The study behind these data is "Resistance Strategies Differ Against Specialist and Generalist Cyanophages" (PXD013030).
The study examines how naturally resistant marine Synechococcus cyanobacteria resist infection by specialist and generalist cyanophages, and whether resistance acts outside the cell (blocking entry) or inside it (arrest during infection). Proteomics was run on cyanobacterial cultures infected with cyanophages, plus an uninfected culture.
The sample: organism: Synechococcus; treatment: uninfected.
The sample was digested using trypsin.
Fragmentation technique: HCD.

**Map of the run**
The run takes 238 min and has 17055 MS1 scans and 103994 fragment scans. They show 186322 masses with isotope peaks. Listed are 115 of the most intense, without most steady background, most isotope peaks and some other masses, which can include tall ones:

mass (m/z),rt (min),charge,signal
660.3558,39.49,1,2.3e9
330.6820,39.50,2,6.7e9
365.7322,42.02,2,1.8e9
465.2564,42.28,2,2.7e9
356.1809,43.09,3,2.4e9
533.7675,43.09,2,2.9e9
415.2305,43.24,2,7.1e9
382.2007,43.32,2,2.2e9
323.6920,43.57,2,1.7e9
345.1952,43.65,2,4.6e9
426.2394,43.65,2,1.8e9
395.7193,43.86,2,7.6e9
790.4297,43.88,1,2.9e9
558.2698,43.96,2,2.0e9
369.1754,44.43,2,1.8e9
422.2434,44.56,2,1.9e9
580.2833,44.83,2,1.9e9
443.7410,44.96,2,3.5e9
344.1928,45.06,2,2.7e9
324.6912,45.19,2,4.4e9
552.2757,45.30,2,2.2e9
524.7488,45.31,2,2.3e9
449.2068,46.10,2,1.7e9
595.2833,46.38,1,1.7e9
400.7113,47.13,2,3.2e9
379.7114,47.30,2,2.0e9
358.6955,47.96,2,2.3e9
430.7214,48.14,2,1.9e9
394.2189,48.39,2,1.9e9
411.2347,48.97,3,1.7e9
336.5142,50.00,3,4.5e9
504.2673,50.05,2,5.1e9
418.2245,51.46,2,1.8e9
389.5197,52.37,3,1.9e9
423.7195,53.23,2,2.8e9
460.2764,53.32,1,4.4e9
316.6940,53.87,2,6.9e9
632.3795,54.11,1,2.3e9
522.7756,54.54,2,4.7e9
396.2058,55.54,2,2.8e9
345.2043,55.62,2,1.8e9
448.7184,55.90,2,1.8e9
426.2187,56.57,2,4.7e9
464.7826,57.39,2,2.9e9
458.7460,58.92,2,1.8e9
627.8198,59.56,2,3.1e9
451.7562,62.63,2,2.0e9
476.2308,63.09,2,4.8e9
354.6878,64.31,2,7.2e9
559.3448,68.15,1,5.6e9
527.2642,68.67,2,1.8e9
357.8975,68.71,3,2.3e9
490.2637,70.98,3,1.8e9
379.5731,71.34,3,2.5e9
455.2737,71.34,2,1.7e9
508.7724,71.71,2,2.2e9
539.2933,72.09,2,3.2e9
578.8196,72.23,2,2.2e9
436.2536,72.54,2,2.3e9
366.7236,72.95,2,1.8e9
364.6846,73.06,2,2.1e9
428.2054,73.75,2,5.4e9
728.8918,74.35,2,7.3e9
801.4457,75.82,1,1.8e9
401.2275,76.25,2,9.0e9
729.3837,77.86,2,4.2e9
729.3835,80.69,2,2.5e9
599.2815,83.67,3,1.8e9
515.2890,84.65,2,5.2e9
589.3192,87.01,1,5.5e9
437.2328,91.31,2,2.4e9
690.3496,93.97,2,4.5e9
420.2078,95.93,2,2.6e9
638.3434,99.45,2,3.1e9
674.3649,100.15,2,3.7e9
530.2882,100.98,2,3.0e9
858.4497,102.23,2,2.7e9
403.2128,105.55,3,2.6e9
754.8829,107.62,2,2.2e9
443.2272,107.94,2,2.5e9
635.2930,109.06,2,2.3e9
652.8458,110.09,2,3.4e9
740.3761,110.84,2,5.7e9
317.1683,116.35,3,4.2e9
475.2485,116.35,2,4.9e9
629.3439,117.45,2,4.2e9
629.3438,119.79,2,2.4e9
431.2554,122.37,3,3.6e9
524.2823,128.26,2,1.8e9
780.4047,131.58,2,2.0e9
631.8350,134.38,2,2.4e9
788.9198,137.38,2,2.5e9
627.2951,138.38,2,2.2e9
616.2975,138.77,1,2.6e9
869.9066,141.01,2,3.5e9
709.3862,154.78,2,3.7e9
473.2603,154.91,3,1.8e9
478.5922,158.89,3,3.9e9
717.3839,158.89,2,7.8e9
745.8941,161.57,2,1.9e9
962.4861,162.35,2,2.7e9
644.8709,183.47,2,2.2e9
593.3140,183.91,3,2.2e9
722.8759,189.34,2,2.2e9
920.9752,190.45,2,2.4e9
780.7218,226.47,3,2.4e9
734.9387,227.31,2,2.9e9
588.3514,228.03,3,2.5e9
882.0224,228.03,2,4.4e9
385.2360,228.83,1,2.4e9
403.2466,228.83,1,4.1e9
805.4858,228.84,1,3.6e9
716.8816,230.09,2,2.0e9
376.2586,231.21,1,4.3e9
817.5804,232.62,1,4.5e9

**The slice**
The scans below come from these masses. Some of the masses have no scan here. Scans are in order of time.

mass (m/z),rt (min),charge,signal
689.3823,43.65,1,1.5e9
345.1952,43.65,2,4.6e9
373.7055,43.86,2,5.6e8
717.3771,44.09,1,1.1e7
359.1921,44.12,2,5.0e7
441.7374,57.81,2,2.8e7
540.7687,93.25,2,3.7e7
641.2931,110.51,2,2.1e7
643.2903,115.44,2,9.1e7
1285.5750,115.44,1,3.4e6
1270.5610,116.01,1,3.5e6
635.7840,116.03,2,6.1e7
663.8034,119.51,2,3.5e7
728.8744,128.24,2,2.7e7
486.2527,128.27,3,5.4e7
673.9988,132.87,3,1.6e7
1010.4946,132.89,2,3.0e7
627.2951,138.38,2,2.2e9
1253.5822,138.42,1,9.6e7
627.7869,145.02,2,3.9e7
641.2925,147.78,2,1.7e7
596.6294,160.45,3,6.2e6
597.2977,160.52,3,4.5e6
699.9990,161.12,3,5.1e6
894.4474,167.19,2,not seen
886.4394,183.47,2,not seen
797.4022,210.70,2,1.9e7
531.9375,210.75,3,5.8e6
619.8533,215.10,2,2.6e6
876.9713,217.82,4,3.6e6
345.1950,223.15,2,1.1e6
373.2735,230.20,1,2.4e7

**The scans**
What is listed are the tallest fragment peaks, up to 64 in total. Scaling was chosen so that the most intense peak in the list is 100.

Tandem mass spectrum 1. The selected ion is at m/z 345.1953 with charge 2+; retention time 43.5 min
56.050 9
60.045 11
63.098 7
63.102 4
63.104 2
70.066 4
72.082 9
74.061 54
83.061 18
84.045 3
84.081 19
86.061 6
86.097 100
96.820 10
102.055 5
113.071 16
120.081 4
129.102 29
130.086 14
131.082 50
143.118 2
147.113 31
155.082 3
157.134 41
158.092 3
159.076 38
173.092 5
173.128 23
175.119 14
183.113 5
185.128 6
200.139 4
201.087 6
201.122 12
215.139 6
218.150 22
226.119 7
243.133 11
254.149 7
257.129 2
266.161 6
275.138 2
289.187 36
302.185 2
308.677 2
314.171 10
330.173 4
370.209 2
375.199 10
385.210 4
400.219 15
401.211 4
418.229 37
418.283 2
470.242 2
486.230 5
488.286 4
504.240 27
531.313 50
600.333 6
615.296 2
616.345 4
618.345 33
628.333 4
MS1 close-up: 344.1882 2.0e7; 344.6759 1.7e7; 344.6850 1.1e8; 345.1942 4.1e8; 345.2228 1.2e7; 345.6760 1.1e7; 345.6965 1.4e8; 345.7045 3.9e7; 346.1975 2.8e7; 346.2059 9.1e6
Shortlist:
* ASLEAAK | firm
What each peak is: [(60.045, "imm. S"), (84.045, "imm. E-H2O"), (84.081, "imm. K-NH3"), (86.097, "imm. L/I"), (102.055, "imm. E"), (129.102, "y1-H2O+"), (130.086, "y1-NH3+"), (131.082, "a2+"), (147.113, "y1+"), (159.076, "b2+"), (173.092, "internal EA-CO"), (200.139, "y2-H2O+"), (201.087, "internal EA"), (201.122, "y2-NH3+"), (215.139, "internal LE-CO"), (218.150, "y2+"), (243.133, "internal LE"), (254.149, "b3-H2O+"), (266.161, "y5++"), (289.187, "y3+"), (314.171, "internal LEA"), (385.210, "internal LEAA"), (400.219, "y4-H2O+"), (418.229, "y4+"), (531.313, "y5+"), (600.333, "y6-H2O+"), (618.345, "y6+")]

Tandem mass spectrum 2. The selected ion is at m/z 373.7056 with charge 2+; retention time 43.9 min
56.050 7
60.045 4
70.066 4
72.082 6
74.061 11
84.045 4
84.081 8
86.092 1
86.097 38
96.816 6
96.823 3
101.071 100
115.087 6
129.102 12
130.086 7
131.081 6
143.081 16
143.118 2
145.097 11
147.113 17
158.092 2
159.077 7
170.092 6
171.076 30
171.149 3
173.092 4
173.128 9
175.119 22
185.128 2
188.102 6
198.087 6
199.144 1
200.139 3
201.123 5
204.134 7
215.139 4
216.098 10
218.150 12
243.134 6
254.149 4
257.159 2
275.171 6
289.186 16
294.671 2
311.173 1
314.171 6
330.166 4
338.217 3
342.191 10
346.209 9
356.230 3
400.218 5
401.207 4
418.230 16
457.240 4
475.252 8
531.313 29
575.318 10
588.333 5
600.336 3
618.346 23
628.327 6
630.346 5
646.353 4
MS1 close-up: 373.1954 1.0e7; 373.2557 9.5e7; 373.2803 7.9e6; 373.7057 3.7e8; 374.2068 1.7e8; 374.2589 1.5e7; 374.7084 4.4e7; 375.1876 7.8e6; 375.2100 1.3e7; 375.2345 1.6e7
Compared with scan 1, this peptide measures about 57.02 Da heavier. Shared peaks include scan 1's y1+, y2+, y3+, y4+, y5+ and y6+. Shifted by that mass: that scan's b2+ to 216.098.
Shortlist:
* (cam)-ASLEAAK | fair
What each peak is: [(60.045, "imm. S"), (84.045, "imm. E-H2O"), (84.081, "imm. K-NH3"), (86.097, "imm. L/I"), (101.071, "a1+"), (115.087, "internal AA-CO"), (129.102, "y1-H2O+"), (130.086, "y1-NH3+"), (143.081, "internal AA"), (147.113, "y1+"), (188.102, "a2+"), (198.087, "b2-H2O+"), (200.139, "y2-H2O+"), (201.123, "y2-NH3+"), (215.139, "internal LE-CO"), (216.098, "b2+"), (218.150, "y2+"), (243.134, "internal LE"), (289.186, "y3+"), (311.173, "b3-H2O+"), (314.171, "internal LEA"), (330.166, "internal SLE"), (400.218, "y4-H2O+"), (401.207, "y4-NH3+"), (418.230, "y4+"), (531.313, "y5+"), (600.336, "y6-H2O+"), (618.346, "y6+")]

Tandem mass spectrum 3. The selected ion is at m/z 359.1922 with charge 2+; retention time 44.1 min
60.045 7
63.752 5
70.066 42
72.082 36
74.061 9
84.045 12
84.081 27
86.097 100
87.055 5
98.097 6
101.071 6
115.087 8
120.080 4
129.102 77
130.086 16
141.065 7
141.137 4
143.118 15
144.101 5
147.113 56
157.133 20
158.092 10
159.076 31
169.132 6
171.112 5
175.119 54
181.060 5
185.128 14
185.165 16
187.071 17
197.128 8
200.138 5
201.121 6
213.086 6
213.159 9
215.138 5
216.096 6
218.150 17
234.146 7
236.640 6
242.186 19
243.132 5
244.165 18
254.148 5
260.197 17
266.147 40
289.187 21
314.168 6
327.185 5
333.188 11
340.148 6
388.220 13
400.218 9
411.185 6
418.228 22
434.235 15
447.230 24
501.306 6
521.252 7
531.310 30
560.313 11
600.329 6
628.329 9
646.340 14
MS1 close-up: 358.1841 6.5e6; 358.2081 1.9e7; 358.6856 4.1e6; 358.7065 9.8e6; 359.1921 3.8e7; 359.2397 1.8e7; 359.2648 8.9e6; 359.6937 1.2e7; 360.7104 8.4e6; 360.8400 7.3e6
Against scan 1, this peptide measures about 27.99 Da heavier. Shared peaks include that scan's y1+, y2+, y3+, y4+ and y5+. Moved by the same mass: scan 1's b2+ to 187.071, y6+ to 646.340.
Shortlist:
* AS(fo)LEAAK | good
What each peak is: [(84.045, "imm. E-H2O"), (84.081, "imm. K-NH3"), (86.097, "imm. L/I"), (129.102, "y1-H2O+"), (130.086, "y1-NH3+"), (147.113, "y1+"), (159.076, "a2+"), (187.071, "b2+"), (200.138, "y2-H2O+"), (201.121, "y2-NH3+"), (218.150, "y2+"), (289.187, "y3+"), (314.168, "internal LEA"), (400.218, "y4-H2O+"), (411.185, "b4-H2O+"), (418.228, "y4+"), (531.310, "y5+"), (628.329, "y6-H2O+"), (646.340, "y6+")]

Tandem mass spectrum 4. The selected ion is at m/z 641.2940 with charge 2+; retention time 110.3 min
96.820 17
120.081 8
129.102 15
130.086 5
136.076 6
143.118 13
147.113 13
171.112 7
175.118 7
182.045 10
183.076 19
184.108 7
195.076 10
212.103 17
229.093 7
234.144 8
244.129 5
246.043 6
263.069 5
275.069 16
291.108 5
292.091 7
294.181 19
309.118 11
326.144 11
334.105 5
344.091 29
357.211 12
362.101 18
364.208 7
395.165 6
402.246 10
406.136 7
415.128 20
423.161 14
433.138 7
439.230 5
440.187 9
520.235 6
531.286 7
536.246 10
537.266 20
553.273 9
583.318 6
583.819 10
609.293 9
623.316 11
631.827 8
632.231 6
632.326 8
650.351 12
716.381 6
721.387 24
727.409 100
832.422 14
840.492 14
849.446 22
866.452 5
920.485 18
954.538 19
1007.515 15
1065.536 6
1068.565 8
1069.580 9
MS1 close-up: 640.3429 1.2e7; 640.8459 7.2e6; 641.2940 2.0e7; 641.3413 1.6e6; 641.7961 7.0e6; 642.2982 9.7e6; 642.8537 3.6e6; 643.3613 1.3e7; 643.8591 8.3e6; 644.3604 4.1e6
Shortlist:
* (fo)-DMSAQALNEFK | good
What each peak is: [(120.081, "imm. F"), (129.102, "y1-H2O+"), (130.086, "y1-NH3+"), (147.113, "y1+"), (275.069, "b2+"), (294.181, "y2+"), (334.105, "a3+"), (344.091, "b3-H2O+"), (362.101, "b3+"), (415.128, "b4-H2O+"), (433.138, "b4+"), (520.235, "y4-NH3+"), (537.266, "y4+"), (632.231, "b6+"), (650.351, "y5+"), (721.387, "y6+"), (832.422, "y7-NH3+"), (849.446, "y7+"), (920.485, "y8+"), (1007.515, "y9+")]

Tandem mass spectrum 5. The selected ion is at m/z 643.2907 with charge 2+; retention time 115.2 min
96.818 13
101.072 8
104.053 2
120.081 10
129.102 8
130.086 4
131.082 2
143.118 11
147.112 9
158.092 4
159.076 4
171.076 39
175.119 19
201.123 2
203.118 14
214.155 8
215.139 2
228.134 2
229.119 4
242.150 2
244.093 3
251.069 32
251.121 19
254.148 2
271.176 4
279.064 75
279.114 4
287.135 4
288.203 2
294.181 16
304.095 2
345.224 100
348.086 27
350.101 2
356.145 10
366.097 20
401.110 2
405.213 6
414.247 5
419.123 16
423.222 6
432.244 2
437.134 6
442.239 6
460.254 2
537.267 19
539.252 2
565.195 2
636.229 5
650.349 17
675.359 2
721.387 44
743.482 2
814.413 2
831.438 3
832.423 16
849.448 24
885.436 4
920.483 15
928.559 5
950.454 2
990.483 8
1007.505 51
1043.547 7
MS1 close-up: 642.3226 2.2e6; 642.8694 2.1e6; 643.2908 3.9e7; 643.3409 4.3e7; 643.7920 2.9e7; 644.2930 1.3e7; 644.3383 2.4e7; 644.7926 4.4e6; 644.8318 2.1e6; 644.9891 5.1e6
Relative to scan 4, this peptide measures about 3.99 Da heavier. The peaks in common include scan 4's y1+, y2+, y4+, y5+, y6+, y7+ and y8+. Shifted by that mass: scan 4's b2+ to 279.064, b3+ to 366.097, b4+ to 437.134, b6+ to 636.229.
Shortlist:
* DM(diox)SAQALNEFK | good
What each peak is: [(101.072, "imm. Q"), (104.053, "imm. M"), (120.081, "imm. F"), (129.102, "y1-H2O+"), (130.086, "y1-NH3+"), (131.082, "internal SA-CO"), (147.112, "y1+"), (159.076, "internal SA"), (228.134, "internal LN"), (244.093, "internal NE"), (251.069, "a2+"), (279.064, "b2+"), (287.135, "internal SAQ"), (294.181, "y2+"), (348.086, "b3-H2O+"), (366.097, "b3+"), (405.213, "y3-H2O+"), (419.123, "b4-H2O+"), (423.222, "y3+"), (437.134, "b4+"), (537.267, "y4+"), (565.195, "b5+"), (636.229, "b6+"), (650.349, "y5+"), (721.387, "y6+"), (831.438, "y7-H2O+"), (832.423, "y7-NH3+"), (849.448, "y7+"), (920.483, "y8+"), (990.483, "y9-NH3+")]

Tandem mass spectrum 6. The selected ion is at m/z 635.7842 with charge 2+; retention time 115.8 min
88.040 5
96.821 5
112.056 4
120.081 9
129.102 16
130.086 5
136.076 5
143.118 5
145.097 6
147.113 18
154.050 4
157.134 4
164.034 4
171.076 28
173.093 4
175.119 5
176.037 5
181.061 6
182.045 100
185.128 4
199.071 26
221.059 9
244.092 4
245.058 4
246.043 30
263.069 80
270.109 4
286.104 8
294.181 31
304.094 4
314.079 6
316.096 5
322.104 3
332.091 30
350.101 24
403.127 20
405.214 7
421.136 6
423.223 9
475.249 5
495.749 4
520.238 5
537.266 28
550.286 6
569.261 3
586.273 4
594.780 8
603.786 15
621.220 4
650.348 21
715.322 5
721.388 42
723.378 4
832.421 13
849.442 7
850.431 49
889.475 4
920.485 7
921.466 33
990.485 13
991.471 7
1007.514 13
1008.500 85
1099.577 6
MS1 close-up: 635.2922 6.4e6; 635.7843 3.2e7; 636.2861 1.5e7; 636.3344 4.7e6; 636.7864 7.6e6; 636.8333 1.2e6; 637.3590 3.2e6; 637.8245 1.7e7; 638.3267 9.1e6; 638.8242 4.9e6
Compared with scan 4, this peptide measures about 11.02 Da lighter. The peaks in common include scan 4's y1+, y2+, y4+, y5+ and y6+. Moved by the same mass: scan 4's b6+ to 621.220.
Shortlist:
* DM(ox)SAQ(deam)ALNEFK | firm
What each peak is: [(88.040, "a1+"), (120.081, "imm. F"), (129.102, "y1-H2O+"), (130.086, "y1-NH3+"), (147.113, "y1+"), (157.134, "internal AL-CO"), (185.128, "internal AL"), (199.071, "b2-CH4SO+"), (244.092, "internal NE"), (245.058, "b2-H2O+"), (263.069, "b2+"), (286.104, "b3-CH4SO+"), (294.181, "y2+"), (322.104, "a3+"), (332.091, "b3-H2O+"), (350.101, "b3+"), (403.127, "b4-H2O+"), (405.214, "y3-H2O+"), (421.136, "b4+"), (423.223, "y3+"), (495.749, "y9-H2O++"), (520.238, "y4-NH3+"), (537.266, "y4+"), (569.261, "y10-H2O++"), (603.786, "p-CH4SO++"), (621.220, "b6+"), (650.348, "y5+"), (721.388, "y6+"), (832.421, "y7-H2O+"), (850.431, "y7+"), (921.466, "y8+"), (990.485, "y9-H2O+"), (991.471, "y9-NH3+"), (1008.500, "y9+")]

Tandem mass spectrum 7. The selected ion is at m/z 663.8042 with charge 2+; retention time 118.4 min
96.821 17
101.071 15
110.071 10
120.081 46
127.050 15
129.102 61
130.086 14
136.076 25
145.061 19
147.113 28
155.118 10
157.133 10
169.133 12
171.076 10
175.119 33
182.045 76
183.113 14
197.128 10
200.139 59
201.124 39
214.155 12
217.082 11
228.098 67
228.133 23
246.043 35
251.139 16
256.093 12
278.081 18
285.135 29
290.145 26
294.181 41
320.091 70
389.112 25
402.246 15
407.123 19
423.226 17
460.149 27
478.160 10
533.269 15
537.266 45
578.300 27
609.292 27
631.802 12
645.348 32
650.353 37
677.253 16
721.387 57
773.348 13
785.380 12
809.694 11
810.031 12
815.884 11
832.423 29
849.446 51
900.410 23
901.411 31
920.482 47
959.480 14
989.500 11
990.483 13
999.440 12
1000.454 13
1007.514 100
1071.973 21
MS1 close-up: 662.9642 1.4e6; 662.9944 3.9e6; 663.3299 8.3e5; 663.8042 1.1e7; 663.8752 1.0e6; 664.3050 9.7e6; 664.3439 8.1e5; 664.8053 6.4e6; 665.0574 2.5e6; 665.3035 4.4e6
Compared with scan 6, this peptide measures about 56.04 Da heavier. Recurring here: scan 6's y1+, y2+, y3+, y4+, y5+ and y6+. Shifted by that mass: scan 6's b6+ to 677.253.
Shortlist:
* (cam)-DM(ox)SAQALNEFK | good
* D(cam)M(ox)SAQALNEFK | speculative
What each peak is (top candidate): [(101.071, "imm. Q"), (120.081, "imm. F"), (129.102, "y1-H2O+"), (130.086, "y1-NH3+"), (145.061, "a1+"), (147.113, "y1+"), (200.139, "internal LN-CO"), (228.133, "internal LN"), (256.093, "b2-CH4SO+"), (294.181, "y2+"), (320.091, "b2+"), (389.112, "b3-H2O+"), (407.123, "b3+"), (423.226, "y3+"), (460.149, "b4-H2O+"), (478.160, "b4+"), (537.266, "y4+"), (631.802, "p-CH4SO++"), (650.353, "y5+"), (677.253, "b6+"), (721.387, "y6+"), (832.423, "y7-NH3+"), (849.446, "y7+"), (920.482, "y8+"), (989.500, "y9-H2O+"), (990.483, "y9-NH3+"), (1007.514, "y9+")]

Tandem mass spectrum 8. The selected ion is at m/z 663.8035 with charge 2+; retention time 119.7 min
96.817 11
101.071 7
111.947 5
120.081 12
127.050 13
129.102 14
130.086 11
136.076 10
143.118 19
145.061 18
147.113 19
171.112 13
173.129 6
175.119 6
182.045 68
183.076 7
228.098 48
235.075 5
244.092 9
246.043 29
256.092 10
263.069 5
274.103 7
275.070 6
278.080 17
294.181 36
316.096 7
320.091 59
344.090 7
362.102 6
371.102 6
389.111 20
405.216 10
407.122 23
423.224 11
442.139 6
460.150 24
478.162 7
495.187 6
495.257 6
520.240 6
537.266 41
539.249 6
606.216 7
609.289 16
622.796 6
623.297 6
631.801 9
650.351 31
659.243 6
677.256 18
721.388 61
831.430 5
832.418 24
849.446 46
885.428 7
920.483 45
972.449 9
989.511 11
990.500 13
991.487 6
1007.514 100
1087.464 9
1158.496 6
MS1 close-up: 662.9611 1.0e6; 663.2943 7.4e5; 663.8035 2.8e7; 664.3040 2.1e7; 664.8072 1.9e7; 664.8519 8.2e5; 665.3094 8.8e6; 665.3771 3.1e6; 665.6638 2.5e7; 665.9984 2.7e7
The same precursor as scan 7. Shared peaks include that scan's y2+, y3+, y4+, y5+, y6+, y7+, y8+ and y9+.
Shortlist:
* (cam)-DM(ox)SAQALNEFK | good
What each peak is: [(101.071, "imm. Q"), (120.081, "imm. F"), (129.102, "y1-H2O+"), (130.086, "y1-NH3+"), (145.061, "a1+"), (147.113, "y1+"), (235.075, "internal M(ox)S"), (244.092, "internal NE"), (256.092, "b2-CH4SO+"), (294.181, "y2+"), (320.091, "b2+"), (389.111, "b3-H2O+"), (405.216, "y3-H2O+"), (407.122, "b3+"), (423.224, "y3+"), (460.150, "b4-H2O+"), (478.162, "b4+"), (495.257, "y9-H2O++"), (520.240, "y4-NH3+"), (537.266, "y4+"), (606.216, "b5+"), (631.801, "p-CH4SO++"), (650.351, "y5+"), (659.243, "b6-H2O+"), (677.256, "b6+"), (721.388, "y6+"), (831.430, "y7-H2O+"), (832.418, "y7-NH3+"), (849.446, "y7+"), (920.483, "y8+"), (989.511, "y9-H2O+"), (1007.514, "y9+")]

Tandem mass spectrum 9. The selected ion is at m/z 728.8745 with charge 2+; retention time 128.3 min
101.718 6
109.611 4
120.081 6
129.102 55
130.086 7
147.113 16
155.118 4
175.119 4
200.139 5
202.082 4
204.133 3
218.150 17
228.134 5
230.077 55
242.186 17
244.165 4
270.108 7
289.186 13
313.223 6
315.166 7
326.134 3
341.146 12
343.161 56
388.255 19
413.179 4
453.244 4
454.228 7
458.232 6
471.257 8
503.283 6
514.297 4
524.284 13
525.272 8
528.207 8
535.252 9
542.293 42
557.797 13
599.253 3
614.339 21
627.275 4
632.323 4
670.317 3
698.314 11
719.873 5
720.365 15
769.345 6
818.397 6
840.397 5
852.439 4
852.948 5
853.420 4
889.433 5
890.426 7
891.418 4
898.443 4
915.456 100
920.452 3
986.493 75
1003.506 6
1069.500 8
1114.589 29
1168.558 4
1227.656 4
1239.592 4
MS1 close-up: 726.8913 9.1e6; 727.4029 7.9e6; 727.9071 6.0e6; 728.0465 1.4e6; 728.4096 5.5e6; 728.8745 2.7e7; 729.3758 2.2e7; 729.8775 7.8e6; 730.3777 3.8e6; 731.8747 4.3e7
Shortlist:
* NDLKAPWEDVAAK | firm
What each peak is: [(129.102, "y1-H2O+"), (130.086, "y1-NH3+"), (147.113, "y1+"), (200.139, "y2-H2O+"), (202.082, "a2+"), (218.150, "y2+"), (230.077, "b2+"), (242.186, "internal LK"), (289.186, "y3+"), (313.223, "internal LKA"), (315.166, "a3+"), (326.134, "b3-NH3+"), (343.161, "b3+"), (388.255, "y4+"), (413.179, "internal PWE"), (453.244, "b4-H2O+"), (454.228, "b4-NH3+"), (458.232, "y8++"), (471.257, "b4+"), (503.283, "y5+"), (514.297, "a5+"), (524.284, "b5-H2O+"), (525.272, "b5-NH3+"), (528.207, "internal PWED"), (535.252, "b9++"), (542.293, "b5+"), (557.797, "y10++"), (614.339, "y11++"), (627.275, "internal PWEDV"), (632.323, "y6+"), (698.314, "internal PWEDVA"), (719.873, "p-H2O++"), (720.365, "p-NH3++"), (818.397, "y7+"), (915.456, "y8+"), (986.493, "y9+"), (1069.500, "b9+"), (1114.589, "y10+"), (1168.558, "b10+"), (1239.592, "b11+")]

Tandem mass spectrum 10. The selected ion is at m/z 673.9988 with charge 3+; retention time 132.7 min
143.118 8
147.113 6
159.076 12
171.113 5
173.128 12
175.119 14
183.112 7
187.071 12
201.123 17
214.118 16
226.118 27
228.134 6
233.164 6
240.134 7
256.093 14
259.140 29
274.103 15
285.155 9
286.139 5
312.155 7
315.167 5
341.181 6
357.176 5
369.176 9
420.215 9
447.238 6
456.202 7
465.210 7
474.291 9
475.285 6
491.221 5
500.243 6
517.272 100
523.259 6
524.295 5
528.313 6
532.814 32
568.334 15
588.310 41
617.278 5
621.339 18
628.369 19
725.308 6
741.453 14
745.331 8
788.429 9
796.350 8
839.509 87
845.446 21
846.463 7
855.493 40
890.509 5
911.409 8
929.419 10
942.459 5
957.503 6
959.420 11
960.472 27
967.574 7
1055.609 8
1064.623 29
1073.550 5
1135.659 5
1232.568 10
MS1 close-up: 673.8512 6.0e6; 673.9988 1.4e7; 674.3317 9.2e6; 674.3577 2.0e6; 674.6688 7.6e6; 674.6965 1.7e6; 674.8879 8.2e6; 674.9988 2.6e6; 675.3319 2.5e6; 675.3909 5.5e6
Shortlist:
* ISESAEQTTLDGLSAPGTSR | firm
What each peak is: [(173.128, "a2+"), (175.119, "y1+"), (183.112, "b2-H2O+"), (201.123, "b2+"), (226.118, "internal APG"), (259.140, "y5++"), (286.139, "internal LDG"), (312.155, "b3-H2O+"), (420.215, "y4+"), (500.243, "y5-NH3+"), (517.272, "y5+"), (588.310, "y6+"), (617.278, "b6+"), (745.331, "b7+"), (788.429, "y8+"), (845.446, "y9+"), (929.419, "b9-H2O+"), (942.459, "y10-H2O+"), (960.472, "y10+"), (1073.550, "y11+"), (1232.568, "b12+")]

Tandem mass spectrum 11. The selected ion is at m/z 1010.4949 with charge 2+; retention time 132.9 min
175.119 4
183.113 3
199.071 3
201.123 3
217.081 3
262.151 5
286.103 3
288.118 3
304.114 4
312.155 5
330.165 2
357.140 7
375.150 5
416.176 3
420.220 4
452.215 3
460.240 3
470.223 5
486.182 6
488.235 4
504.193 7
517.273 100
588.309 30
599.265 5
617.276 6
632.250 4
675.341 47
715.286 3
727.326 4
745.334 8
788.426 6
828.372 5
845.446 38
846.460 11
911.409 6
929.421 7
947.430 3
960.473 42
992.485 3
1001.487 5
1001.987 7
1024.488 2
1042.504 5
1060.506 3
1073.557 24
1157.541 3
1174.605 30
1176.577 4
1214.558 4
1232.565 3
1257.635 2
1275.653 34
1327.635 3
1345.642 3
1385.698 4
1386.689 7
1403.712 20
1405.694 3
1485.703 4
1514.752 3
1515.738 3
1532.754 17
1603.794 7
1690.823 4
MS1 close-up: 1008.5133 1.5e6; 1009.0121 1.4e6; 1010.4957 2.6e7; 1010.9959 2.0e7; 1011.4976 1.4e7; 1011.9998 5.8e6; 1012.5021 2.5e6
Same neutral mass as scan 10, at another charge and at about the same time. The peaks in common include that scan's y1+, y4+, y5+, y6+, y8+, y9+, y10+ and y11+.
Shortlist:
* ISESAEQTTLDGLSAPGTSR | firm
What each peak is: [(175.119, "y1+"), (183.113, "b2-H2O+"), (199.071, "internal SE-H2O"), (201.123, "b2+"), (217.081, "internal SE"), (262.151, "y2+"), (286.103, "internal SES-H2O"), (288.118, "internal ESA"), (304.114, "internal SES"), (312.155, "b3-H2O+"), (330.165, "b3+"), (375.150, "internal SESA"), (416.176, "internal SAEQ"), (420.220, "y4+"), (460.240, "a5+"), (470.223, "b5-H2O+"), (488.235, "b5+"), (517.273, "y5+"), (588.309, "y6+"), (599.265, "b6-H2O+"), (617.276, "b6+"), (675.341, "y7+"), (727.326, "b7-H2O+"), (745.334, "b7+"), (788.426, "y8+"), (828.372, "b8-H2O+"), (845.446, "y9+"), (929.421, "b9-H2O+"), (947.430, "b9+"), (960.473, "y10+"), (1001.487, "p-H2O++"), (1001.987, "p-NH3++"), (1042.504, "b10-H2O+"), (1060.506, "b10+"), (1073.557, "y11+"), (1157.541, "b11-H2O+"), (1174.605, "y12+"), (1214.558, "b12-H2O+"), (1232.565, "b12+"), (1257.635, "y13-H2O+"), (1275.653, "y13+"), (1327.635, "b13-H2O+"), (1345.642, "b13+"), (1385.698, "y14-H2O+"), (1386.689, "y14-NH3+"), (1403.712, "y14+"), (1485.703, "b15-H2O+"), (1514.752, "y15-H2O+"), (1515.738, "y15-NH3+"), (1532.754, "y15+"), (1603.794, "y16+"), (1690.823, "y17+")]

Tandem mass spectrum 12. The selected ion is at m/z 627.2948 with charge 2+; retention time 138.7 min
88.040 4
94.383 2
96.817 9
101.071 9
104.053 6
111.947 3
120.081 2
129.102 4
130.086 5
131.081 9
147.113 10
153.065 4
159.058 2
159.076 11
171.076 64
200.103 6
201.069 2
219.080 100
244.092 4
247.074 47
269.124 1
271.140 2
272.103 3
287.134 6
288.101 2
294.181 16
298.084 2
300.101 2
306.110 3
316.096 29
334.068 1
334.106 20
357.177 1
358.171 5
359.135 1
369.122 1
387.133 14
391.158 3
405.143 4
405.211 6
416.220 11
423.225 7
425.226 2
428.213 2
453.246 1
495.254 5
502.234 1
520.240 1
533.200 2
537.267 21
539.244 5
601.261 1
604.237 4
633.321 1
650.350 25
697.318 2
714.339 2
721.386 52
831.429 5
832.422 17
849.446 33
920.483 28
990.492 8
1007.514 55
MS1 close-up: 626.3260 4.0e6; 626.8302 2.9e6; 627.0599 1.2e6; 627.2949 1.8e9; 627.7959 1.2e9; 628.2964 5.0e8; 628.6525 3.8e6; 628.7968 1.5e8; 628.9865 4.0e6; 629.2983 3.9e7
Relative to scan 4, this peptide measures about 28.00 Da lighter. Shared peaks include scan 4's y1+, y2+, y4+, y5+, y6+, y7+, y8+ and y9+. Moved by the same mass: that scan's b2+ to 247.074, b3+ to 334.106, b4+ to 405.143, b6+ to 604.237.
Shortlist:
* DMSAQALNEFK | firm
What each peak is: [(88.040, "a1+"), (101.071, "imm. Q"), (104.053, "imm. M"), (120.081, "imm. F"), (129.102, "y1-H2O+"), (130.086, "y1-NH3+"), (131.081, "internal SA-CO"), (147.113, "y1+"), (159.076, "internal SA"), (200.103, "internal AQ"), (219.080, "a2+"), (244.092, "internal NE"), (247.074, "b2+"), (269.124, "internal SAQ-H2O"), (271.140, "internal AQA"), (287.134, "internal SAQ"), (294.181, "y2+"), (306.110, "a3+"), (316.096, "b3-H2O+"), (334.106, "b3+"), (357.177, "internal LNE"), (358.171, "internal SAQA"), (387.133, "b4-H2O+"), (391.158, "internal NEF"), (405.143, "b4+"), (405.211, "y3-H2O+"), (416.220, "y7-H2O++"), (423.225, "y3+"), (425.226, "y7++"), (428.213, "internal ALNE"), (495.254, "y9-H2O++"), (520.240, "y4-NH3+"), (533.200, "b5+"), (537.267, "y4+"), (604.237, "b6+"), (633.321, "y5-NH3+"), (650.350, "y5+"), (721.386, "y6+"), (831.429, "y7-H2O+"), (832.422, "y7-NH3+"), (849.446, "y7+"), (920.483, "y8+"), (990.492, "y9-NH3+"), (1007.514, "y9+")]

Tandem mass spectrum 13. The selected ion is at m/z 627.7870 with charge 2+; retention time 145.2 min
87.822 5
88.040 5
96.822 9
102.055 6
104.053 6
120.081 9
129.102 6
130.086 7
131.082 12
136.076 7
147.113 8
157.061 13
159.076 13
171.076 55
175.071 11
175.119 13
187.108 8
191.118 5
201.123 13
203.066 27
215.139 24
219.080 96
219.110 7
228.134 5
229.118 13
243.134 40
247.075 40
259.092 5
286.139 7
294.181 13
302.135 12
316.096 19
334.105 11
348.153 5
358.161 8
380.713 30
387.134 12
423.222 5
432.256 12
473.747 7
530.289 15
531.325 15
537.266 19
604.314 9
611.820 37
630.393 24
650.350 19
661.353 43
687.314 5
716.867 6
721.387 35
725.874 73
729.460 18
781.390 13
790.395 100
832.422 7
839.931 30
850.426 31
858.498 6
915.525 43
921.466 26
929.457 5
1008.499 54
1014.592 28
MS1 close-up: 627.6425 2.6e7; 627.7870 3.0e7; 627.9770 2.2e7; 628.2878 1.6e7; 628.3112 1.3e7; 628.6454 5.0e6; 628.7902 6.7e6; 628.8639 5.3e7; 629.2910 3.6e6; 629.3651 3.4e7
Relative to scan 12, this peptide measures about 0.98 Da heavier. The peaks in common include that scan's b2+, b3+, y1+, y2+, y3+, y4+, y5+ and y6+. Moved by the same mass: scan 12's y7+ to 850.426, y8+ to 921.466, y9+ to 1008.499.
Shortlist:
* DMSAQ(deam)ALNEFK | firm
What each peak is: [(88.040, "a1+"), (102.055, "imm. E"), (104.053, "imm. M"), (120.081, "imm. F"), (129.102, "y1-H2O+"), (130.086, "y1-NH3+"), (147.113, "y1+"), (219.080, "a2+"), (247.075, "b2+"), (294.181, "y2+"), (316.096, "b3-H2O+"), (334.105, "b3+"), (387.134, "b4-H2O+"), (423.222, "y3+"), (537.266, "y4+"), (650.350, "y5+"), (721.387, "y6+"), (832.422, "y7-H2O+"), (850.426, "y7+"), (921.466, "y8+"), (1008.499, "y9+")]

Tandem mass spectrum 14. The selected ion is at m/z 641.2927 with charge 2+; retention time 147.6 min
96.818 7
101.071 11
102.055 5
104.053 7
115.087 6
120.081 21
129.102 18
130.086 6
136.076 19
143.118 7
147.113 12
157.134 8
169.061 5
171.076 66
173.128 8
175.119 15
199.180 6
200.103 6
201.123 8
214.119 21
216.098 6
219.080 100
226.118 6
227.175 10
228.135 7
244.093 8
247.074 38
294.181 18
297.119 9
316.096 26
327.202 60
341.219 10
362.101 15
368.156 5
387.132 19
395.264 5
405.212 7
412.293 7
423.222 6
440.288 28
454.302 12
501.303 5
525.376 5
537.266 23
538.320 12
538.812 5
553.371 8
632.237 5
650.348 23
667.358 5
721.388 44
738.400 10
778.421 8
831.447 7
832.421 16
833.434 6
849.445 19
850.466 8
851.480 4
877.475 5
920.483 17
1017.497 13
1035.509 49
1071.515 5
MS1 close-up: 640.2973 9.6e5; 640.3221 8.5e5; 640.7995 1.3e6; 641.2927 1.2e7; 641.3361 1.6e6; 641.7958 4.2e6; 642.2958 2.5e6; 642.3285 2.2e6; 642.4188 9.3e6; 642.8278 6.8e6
The same precursor as scan 4, but 37 min later. A modification may sit on another residue here, which would move the fragments between the two sites. Recurring here: scan 4's b6+, y1+, y2+, y4+, y5+, y6+, y7+ and y8+.
Shortlist:
* DMS(fo)AQALNEFK | good
What each peak is: [(101.071, "imm. Q"), (102.055, "imm. E"), (104.053, "imm. M"), (120.081, "imm. F"), (129.102, "y1-H2O+"), (130.086, "y1-NH3+"), (147.113, "y1+"), (200.103, "internal AQ"), (216.098, "internal NE-CO"), (219.080, "a2+"), (228.135, "internal LN"), (244.093, "internal NE"), (247.074, "b2+"), (294.181, "y2+"), (362.101, "b3+"), (405.212, "y3-H2O+"), (423.222, "y3+"), (537.266, "y4+"), (632.237, "b6+"), (650.348, "y5+"), (721.388, "y6+"), (832.421, "y7-NH3+"), (849.445, "y7+"), (920.483, "y8+"), (1017.497, "y9-H2O+"), (1035.509, "y9+")]

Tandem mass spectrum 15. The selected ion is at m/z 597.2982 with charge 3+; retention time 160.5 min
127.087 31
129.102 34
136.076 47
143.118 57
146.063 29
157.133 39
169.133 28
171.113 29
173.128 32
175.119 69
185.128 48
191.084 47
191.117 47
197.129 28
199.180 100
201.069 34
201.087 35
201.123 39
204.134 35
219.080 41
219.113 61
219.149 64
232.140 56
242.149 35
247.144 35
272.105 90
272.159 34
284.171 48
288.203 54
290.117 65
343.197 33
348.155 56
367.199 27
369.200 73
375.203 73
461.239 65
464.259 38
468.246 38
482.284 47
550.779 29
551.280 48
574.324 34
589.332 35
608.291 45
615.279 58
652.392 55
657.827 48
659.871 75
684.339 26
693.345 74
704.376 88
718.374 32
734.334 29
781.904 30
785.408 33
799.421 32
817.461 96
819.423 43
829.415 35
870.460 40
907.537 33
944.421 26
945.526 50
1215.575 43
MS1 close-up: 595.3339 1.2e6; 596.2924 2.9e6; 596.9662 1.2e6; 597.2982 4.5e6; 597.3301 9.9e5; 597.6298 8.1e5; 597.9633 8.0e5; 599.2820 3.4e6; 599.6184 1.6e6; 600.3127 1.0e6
Shortlist:
* MSALAVDTEAM(ox)GLIHGR via the M+2 peak | firm
What each peak is: [(175.119, "y1+"), (191.084, "a2+"), (201.069, "b2-H2O+"), (219.080, "b2+"), (232.140, "y2+"), (272.105, "b3-H2O+"), (272.159, "internal SAL"), (290.117, "b3+"), (343.197, "internal SALA"), (369.200, "y3+"), (482.284, "y4+"), (550.779, "y10++"), (551.280, "y10++ iso1"), (608.291, "y11++"), (652.392, "y6+"), (657.827, "y12++"), (684.339, "y13-H2O++"), (693.345, "y13++"), (785.408, "y15++"), (799.421, "y7+"), (870.460, "y8+"), (1215.575, "y11+")]

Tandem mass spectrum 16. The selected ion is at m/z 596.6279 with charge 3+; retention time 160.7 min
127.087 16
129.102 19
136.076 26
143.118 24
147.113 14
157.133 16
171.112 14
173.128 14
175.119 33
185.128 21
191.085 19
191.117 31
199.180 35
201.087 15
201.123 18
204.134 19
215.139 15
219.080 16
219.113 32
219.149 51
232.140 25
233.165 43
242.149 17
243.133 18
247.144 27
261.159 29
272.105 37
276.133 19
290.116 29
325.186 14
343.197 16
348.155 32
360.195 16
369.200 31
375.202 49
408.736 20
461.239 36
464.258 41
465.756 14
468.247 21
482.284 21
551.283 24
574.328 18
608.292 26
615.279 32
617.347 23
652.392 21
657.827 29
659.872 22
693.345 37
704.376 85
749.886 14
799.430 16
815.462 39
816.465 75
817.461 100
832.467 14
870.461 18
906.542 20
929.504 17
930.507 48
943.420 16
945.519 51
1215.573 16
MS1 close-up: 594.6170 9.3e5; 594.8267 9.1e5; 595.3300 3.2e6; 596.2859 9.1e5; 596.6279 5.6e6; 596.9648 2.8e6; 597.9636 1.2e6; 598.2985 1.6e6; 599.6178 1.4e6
Shortlist:
* MSALAVDTEAM(ox)GLIHGR | firm
What each peak is: [(175.119, "y1+"), (191.085, "a2+"), (219.080, "b2+"), (232.140, "y2+"), (272.105, "b3-H2O+"), (290.116, "b3+"), (343.197, "internal SALA"), (369.200, "y3+"), (482.284, "y4+"), (608.292, "y11++"), (652.392, "y6+"), (657.827, "y12++"), (693.345, "y13++"), (749.886, "y14++"), (799.430, "y7+"), (870.461, "y8+"), (1215.573, "y11+")]

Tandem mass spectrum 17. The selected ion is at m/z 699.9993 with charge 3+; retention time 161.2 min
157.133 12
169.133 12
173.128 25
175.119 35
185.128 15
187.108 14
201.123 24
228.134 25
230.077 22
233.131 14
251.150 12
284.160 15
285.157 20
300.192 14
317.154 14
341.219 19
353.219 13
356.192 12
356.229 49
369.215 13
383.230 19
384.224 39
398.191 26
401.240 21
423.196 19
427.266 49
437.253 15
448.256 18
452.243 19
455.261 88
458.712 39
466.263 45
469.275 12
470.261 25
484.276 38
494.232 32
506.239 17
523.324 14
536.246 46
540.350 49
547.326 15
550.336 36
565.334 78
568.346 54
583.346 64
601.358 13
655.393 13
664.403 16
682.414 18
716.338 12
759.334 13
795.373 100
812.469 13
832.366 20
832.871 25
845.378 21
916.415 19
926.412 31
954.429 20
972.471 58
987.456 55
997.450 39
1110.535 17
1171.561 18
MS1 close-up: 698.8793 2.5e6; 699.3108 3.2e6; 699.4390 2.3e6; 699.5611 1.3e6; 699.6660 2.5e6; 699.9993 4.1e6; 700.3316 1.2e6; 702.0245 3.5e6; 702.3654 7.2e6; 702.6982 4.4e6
Shortlist:
* RMDEAIEAALAMPEHEQR via the M+1 peak | good
What each peak is: [(175.119, "y1+"), (398.191, "y6++"), (423.196, "b7++"), (458.712, "b8++"), (494.232, "b9++"), (716.338, "b6+"), (795.373, "y6+"), (845.378, "b7+"), (916.415, "b8+"), (926.412, "y7+"), (987.456, "b9+"), (997.450, "y8+"), (1110.535, "y9+")]

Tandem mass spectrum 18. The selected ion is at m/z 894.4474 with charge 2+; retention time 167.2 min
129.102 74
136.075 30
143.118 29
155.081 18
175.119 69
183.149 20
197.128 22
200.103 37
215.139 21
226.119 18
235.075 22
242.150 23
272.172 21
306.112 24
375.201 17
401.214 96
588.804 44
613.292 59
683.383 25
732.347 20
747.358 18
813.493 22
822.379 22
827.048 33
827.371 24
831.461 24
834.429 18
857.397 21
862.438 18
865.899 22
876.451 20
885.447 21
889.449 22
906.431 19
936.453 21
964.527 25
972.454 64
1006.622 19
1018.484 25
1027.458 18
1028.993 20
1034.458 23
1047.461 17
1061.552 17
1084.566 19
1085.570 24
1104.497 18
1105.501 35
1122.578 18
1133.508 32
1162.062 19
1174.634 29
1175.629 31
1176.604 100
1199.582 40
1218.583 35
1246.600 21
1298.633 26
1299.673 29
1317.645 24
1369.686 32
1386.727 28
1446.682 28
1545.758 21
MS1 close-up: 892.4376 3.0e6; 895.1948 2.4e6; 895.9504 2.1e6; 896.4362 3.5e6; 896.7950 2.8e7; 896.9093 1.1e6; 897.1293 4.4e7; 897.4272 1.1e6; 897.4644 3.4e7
Shortlist:
* M(ox)SALAVDTEAMGLIHGR | good
What each peak is: [(175.119, "y1+"), (235.075, "b2+"), (306.112, "b3+"), (862.438, "p-CH4SO++"), (1084.566, "y10+"), (1085.570, "y10+ iso1"), (1199.582, "y11+"), (1369.686, "y13+")]

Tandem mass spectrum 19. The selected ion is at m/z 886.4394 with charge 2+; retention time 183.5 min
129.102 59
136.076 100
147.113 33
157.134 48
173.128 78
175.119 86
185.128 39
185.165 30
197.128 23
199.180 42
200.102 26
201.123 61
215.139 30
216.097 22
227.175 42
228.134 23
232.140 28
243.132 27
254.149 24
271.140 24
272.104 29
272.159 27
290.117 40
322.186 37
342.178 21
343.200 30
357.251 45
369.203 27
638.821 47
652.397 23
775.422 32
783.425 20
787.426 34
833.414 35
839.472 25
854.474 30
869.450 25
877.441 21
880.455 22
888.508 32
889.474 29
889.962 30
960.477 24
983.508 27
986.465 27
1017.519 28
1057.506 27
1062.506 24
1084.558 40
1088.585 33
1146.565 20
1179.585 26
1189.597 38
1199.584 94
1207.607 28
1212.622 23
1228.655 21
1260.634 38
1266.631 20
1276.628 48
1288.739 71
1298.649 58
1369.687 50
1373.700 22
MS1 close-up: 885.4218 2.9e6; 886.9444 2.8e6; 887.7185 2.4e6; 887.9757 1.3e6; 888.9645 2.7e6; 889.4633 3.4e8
Against scan 16, the neutral mass is about 16.00 Da lighter. Shared peaks include that scan's b3+, y1+, y2+ and y3+. Moved by the same mass: scan 16's y7+ to 783.425, y8+ to 854.474, y11+ to 1199.584.
Shortlist:
* MSALAVDTEAMGLIHGR | good
What each peak is: [(175.119, "y1+"), (232.140, "y2+"), (254.149, "internal SAL-H2O"), (272.104, "b3-H2O+"), (272.159, "internal SAL"), (290.117, "b3+"), (343.200, "internal SALA"), (369.203, "y3+"), (783.425, "y7+"), (854.474, "y8+"), (877.441, "p-H2O++"), (983.508, "y9+"), (1084.558, "y10+"), (1199.584, "y11+"), (1298.649, "y12+"), (1369.687, "y13+")]

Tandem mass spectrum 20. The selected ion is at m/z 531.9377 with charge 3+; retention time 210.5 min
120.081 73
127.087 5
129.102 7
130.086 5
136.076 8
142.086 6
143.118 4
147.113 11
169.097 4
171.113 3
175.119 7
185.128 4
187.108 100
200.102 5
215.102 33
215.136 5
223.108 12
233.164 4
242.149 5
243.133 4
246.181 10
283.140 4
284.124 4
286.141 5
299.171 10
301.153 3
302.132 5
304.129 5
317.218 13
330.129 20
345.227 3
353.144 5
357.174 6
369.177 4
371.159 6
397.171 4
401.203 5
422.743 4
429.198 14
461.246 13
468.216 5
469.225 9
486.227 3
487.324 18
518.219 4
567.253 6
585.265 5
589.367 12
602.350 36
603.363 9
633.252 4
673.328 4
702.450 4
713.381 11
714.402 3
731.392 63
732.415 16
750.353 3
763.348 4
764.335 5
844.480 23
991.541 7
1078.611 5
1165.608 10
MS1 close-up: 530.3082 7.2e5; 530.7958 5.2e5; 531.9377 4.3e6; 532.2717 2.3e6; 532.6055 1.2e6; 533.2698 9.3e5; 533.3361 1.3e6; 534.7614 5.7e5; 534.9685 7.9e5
Shortlist:
* DVDVSSFLEDGLAVK | firm
What each peak is: [(120.081, "imm. F"), (129.102, "y1-H2O+"), (130.086, "y1-NH3+"), (143.118, "internal GL-CO"), (147.113, "y1+"), (171.113, "internal GL"), (185.128, "internal LA"), (187.108, "a2+"), (215.102, "b2+"), (242.149, "internal GLA"), (243.133, "internal LE"), (246.181, "y2+"), (286.141, "internal DGL"), (302.132, "a3+"), (317.218, "y3+"), (330.129, "b3+"), (357.174, "internal DGLA"), (401.203, "a4+"), (422.743, "y8++"), (429.198, "b4+"), (487.324, "y5+"), (602.350, "y6+"), (713.381, "y7-H2O+"), (731.392, "y7+"), (844.480, "y8+"), (991.541, "y9+"), (1165.608, "y11+")]

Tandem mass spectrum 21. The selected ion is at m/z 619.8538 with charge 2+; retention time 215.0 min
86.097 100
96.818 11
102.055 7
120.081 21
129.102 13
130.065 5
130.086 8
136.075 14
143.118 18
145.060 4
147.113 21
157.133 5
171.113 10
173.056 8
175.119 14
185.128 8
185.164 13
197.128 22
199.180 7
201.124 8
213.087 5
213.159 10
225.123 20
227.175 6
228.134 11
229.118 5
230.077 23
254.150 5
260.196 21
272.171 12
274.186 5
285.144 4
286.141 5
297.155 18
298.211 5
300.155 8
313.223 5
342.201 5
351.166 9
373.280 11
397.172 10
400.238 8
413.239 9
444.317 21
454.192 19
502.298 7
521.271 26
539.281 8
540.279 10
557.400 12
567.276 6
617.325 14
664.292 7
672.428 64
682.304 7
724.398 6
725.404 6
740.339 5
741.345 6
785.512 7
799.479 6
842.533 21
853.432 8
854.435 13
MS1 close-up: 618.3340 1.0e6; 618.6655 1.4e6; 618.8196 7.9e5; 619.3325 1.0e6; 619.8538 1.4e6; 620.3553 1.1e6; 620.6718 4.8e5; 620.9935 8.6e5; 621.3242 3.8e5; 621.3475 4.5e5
Shortlist:
* (pyro)-QLGDGIDIALLK | firm
What each peak is: [(86.097, "imm. L/I"), (129.102, "y1-H2O+"), (130.086, "y1-NH3+"), (143.118, "internal LG-CO"), (145.060, "internal GD-CO"), (147.113, "y1+"), (157.133, "internal IA-CO"), (171.113, "internal LG"), (173.056, "internal GD"), (185.128, "internal IA"), (197.128, "a2+"), (199.180, "internal LL-CO"), (201.124, "internal ID-CO"), (225.123, "b2+"), (227.175, "internal LL"), (229.118, "internal ID"), (230.077, "internal GDG"), (254.150, "a3+"), (260.196, "y2+"), (286.141, "internal LGD"), (298.211, "internal IAL"), (300.155, "internal DIA"), (342.201, "internal IDI"), (373.280, "y3+"), (397.172, "b4+"), (413.239, "internal IDIA"), (444.317, "y4+"), (454.192, "b5+"), (539.281, "a6+"), (557.400, "y5+"), (567.276, "b6+"), (664.292, "b7-H2O+"), (672.428, "y6+"), (682.304, "b7+"), (785.512, "y7+"), (842.533, "y8+")]

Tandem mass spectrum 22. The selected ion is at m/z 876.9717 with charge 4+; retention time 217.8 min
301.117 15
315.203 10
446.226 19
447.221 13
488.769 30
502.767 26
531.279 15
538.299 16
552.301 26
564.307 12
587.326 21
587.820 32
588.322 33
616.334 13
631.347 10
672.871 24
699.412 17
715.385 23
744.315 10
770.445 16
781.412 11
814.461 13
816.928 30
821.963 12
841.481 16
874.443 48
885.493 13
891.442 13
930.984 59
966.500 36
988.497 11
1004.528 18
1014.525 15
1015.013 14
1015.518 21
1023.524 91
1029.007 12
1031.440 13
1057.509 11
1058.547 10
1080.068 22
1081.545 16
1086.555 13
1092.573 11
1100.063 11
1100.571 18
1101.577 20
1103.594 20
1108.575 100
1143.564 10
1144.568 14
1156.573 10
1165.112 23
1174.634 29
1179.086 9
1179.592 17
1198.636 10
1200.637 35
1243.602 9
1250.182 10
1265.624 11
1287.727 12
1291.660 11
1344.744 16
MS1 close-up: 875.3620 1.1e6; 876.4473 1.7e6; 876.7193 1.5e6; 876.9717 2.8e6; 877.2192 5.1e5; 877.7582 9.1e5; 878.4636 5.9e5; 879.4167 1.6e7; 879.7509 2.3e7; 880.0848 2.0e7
Shortlist:
* LAQQGQHQIVALGINALDANRPLPEELQYFR via the M+2 peak | good
What each peak is: [(446.226, "b8++"), (502.767, "b9++"), (552.301, "b10++"), (587.820, "b11++"), (588.322, "b11++ iso1"), (672.871, "b13++"), (715.385, "y11-H2O++"), (781.412, "y12++"), (816.928, "y13++"), (821.963, "b16++"), (874.443, "y14++"), (891.442, "b8+"), (930.984, "y15++"), (966.500, "y16++"), (1004.528, "b9+"), (1014.525, "y17-H2O++"), (1015.013, "y17-NH3++"), (1015.518, "y17-NH3++ iso1"), (1023.524, "y17++"), (1080.068, "y18++"), (1081.545, "y8+"), (1100.063, "y19-NH3++"), (1100.571, "y19-NH3++ iso1"), (1103.594, "b10+"), (1108.575, "y19++"), (1165.112, "y20++"), (1174.634, "b11+"), (1200.637, "y21++"), (1250.182, "y22++"), (1287.727, "b12+"), (1291.660, "y10+"), (1344.744, "b13+")]

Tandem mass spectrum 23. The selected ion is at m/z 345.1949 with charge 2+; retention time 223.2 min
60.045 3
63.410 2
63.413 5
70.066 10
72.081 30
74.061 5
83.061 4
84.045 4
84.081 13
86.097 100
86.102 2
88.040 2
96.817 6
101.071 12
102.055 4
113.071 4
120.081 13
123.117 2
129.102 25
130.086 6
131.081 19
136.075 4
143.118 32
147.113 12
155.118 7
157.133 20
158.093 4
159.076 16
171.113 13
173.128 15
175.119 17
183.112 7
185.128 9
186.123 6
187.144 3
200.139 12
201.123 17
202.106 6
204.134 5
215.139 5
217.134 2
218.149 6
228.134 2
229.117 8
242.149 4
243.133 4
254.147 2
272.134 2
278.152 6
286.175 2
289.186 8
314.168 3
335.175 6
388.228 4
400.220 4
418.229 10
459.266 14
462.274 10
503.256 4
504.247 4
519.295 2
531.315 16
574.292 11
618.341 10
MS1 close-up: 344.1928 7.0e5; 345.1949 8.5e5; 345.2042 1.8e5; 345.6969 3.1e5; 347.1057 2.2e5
The same precursor as scan 1, but 180 min later. The peaks in common include that scan's b2+, y1+, y2+, y3+, y4+, y5+ and y6+.
Shortlist:
* ASLEAAK | firm
What each peak is: [(60.045, "imm. S"), (84.045, "imm. E-H2O"), (84.081, "imm. K-NH3"), (86.097, "imm. L/I"), (102.055, "imm. E"), (129.102, "y1-H2O+"), (130.086, "y1-NH3+"), (131.081, "a2+"), (147.113, "y1+"), (159.076, "b2+"), (200.139, "y2-H2O+"), (201.123, "y2-NH3+"), (218.149, "y2+"), (254.147, "b3-H2O+"), (289.186, "y3+"), (314.168, "internal LEA"), (400.220, "y4-H2O+"), (418.229, "y4+"), (531.315, "y5+"), (618.341, "y6+")]

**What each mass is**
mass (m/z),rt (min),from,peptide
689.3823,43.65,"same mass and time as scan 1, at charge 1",ASLEAAK
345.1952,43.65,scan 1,ASLEAAK
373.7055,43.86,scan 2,(cam)-ASLEAAK (uncertain)
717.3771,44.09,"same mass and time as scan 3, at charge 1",AS(fo)LEAAK
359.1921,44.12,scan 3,AS(fo)LEAAK
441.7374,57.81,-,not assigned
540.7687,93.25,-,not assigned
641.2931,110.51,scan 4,(fo)-DMSAQALNEFK
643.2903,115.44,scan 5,DM(diox)SAQALNEFK
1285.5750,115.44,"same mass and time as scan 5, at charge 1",DM(diox)SAQALNEFK
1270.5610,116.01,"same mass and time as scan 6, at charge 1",DM(ox)SAQ(deam)ALNEFK
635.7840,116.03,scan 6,DM(ox)SAQ(deam)ALNEFK
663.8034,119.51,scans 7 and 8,(cam)-DM(ox)SAQALNEFK
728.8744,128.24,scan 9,NDLKAPWEDVAAK
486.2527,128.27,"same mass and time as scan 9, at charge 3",NDLKAPWEDVAAK
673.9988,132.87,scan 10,ISESAEQTTLDGLSAPGTSR
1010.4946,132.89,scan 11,ISESAEQTTLDGLSAPGTSR
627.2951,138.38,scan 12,DMSAQALNEFK
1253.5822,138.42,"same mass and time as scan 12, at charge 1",DMSAQALNEFK
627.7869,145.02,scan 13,DMSAQ(deam)ALNEFK
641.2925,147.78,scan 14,DMS(fo)AQALNEFK
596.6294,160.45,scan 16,MSALAVDTEAM(ox)GLIHGR
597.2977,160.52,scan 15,MSALAVDTEAM(ox)GLIHGR via the M+2 peak
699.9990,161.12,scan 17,RMDEAIEAALAMPEHEQR via the M+1 peak
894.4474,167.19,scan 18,M(ox)SALAVDTEAMGLIHGR
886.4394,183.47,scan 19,MSALAVDTEAMGLIHGR
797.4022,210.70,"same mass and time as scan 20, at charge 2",DVDVSSFLEDGLAVK
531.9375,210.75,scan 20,DVDVSSFLEDGLAVK
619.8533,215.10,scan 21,(pyro)-QLGDGIDIALLK
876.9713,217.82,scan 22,LAQQGQHQIVALGINALDANRPLPEELQYFR via the M+2 peak
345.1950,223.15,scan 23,ASLEAAK
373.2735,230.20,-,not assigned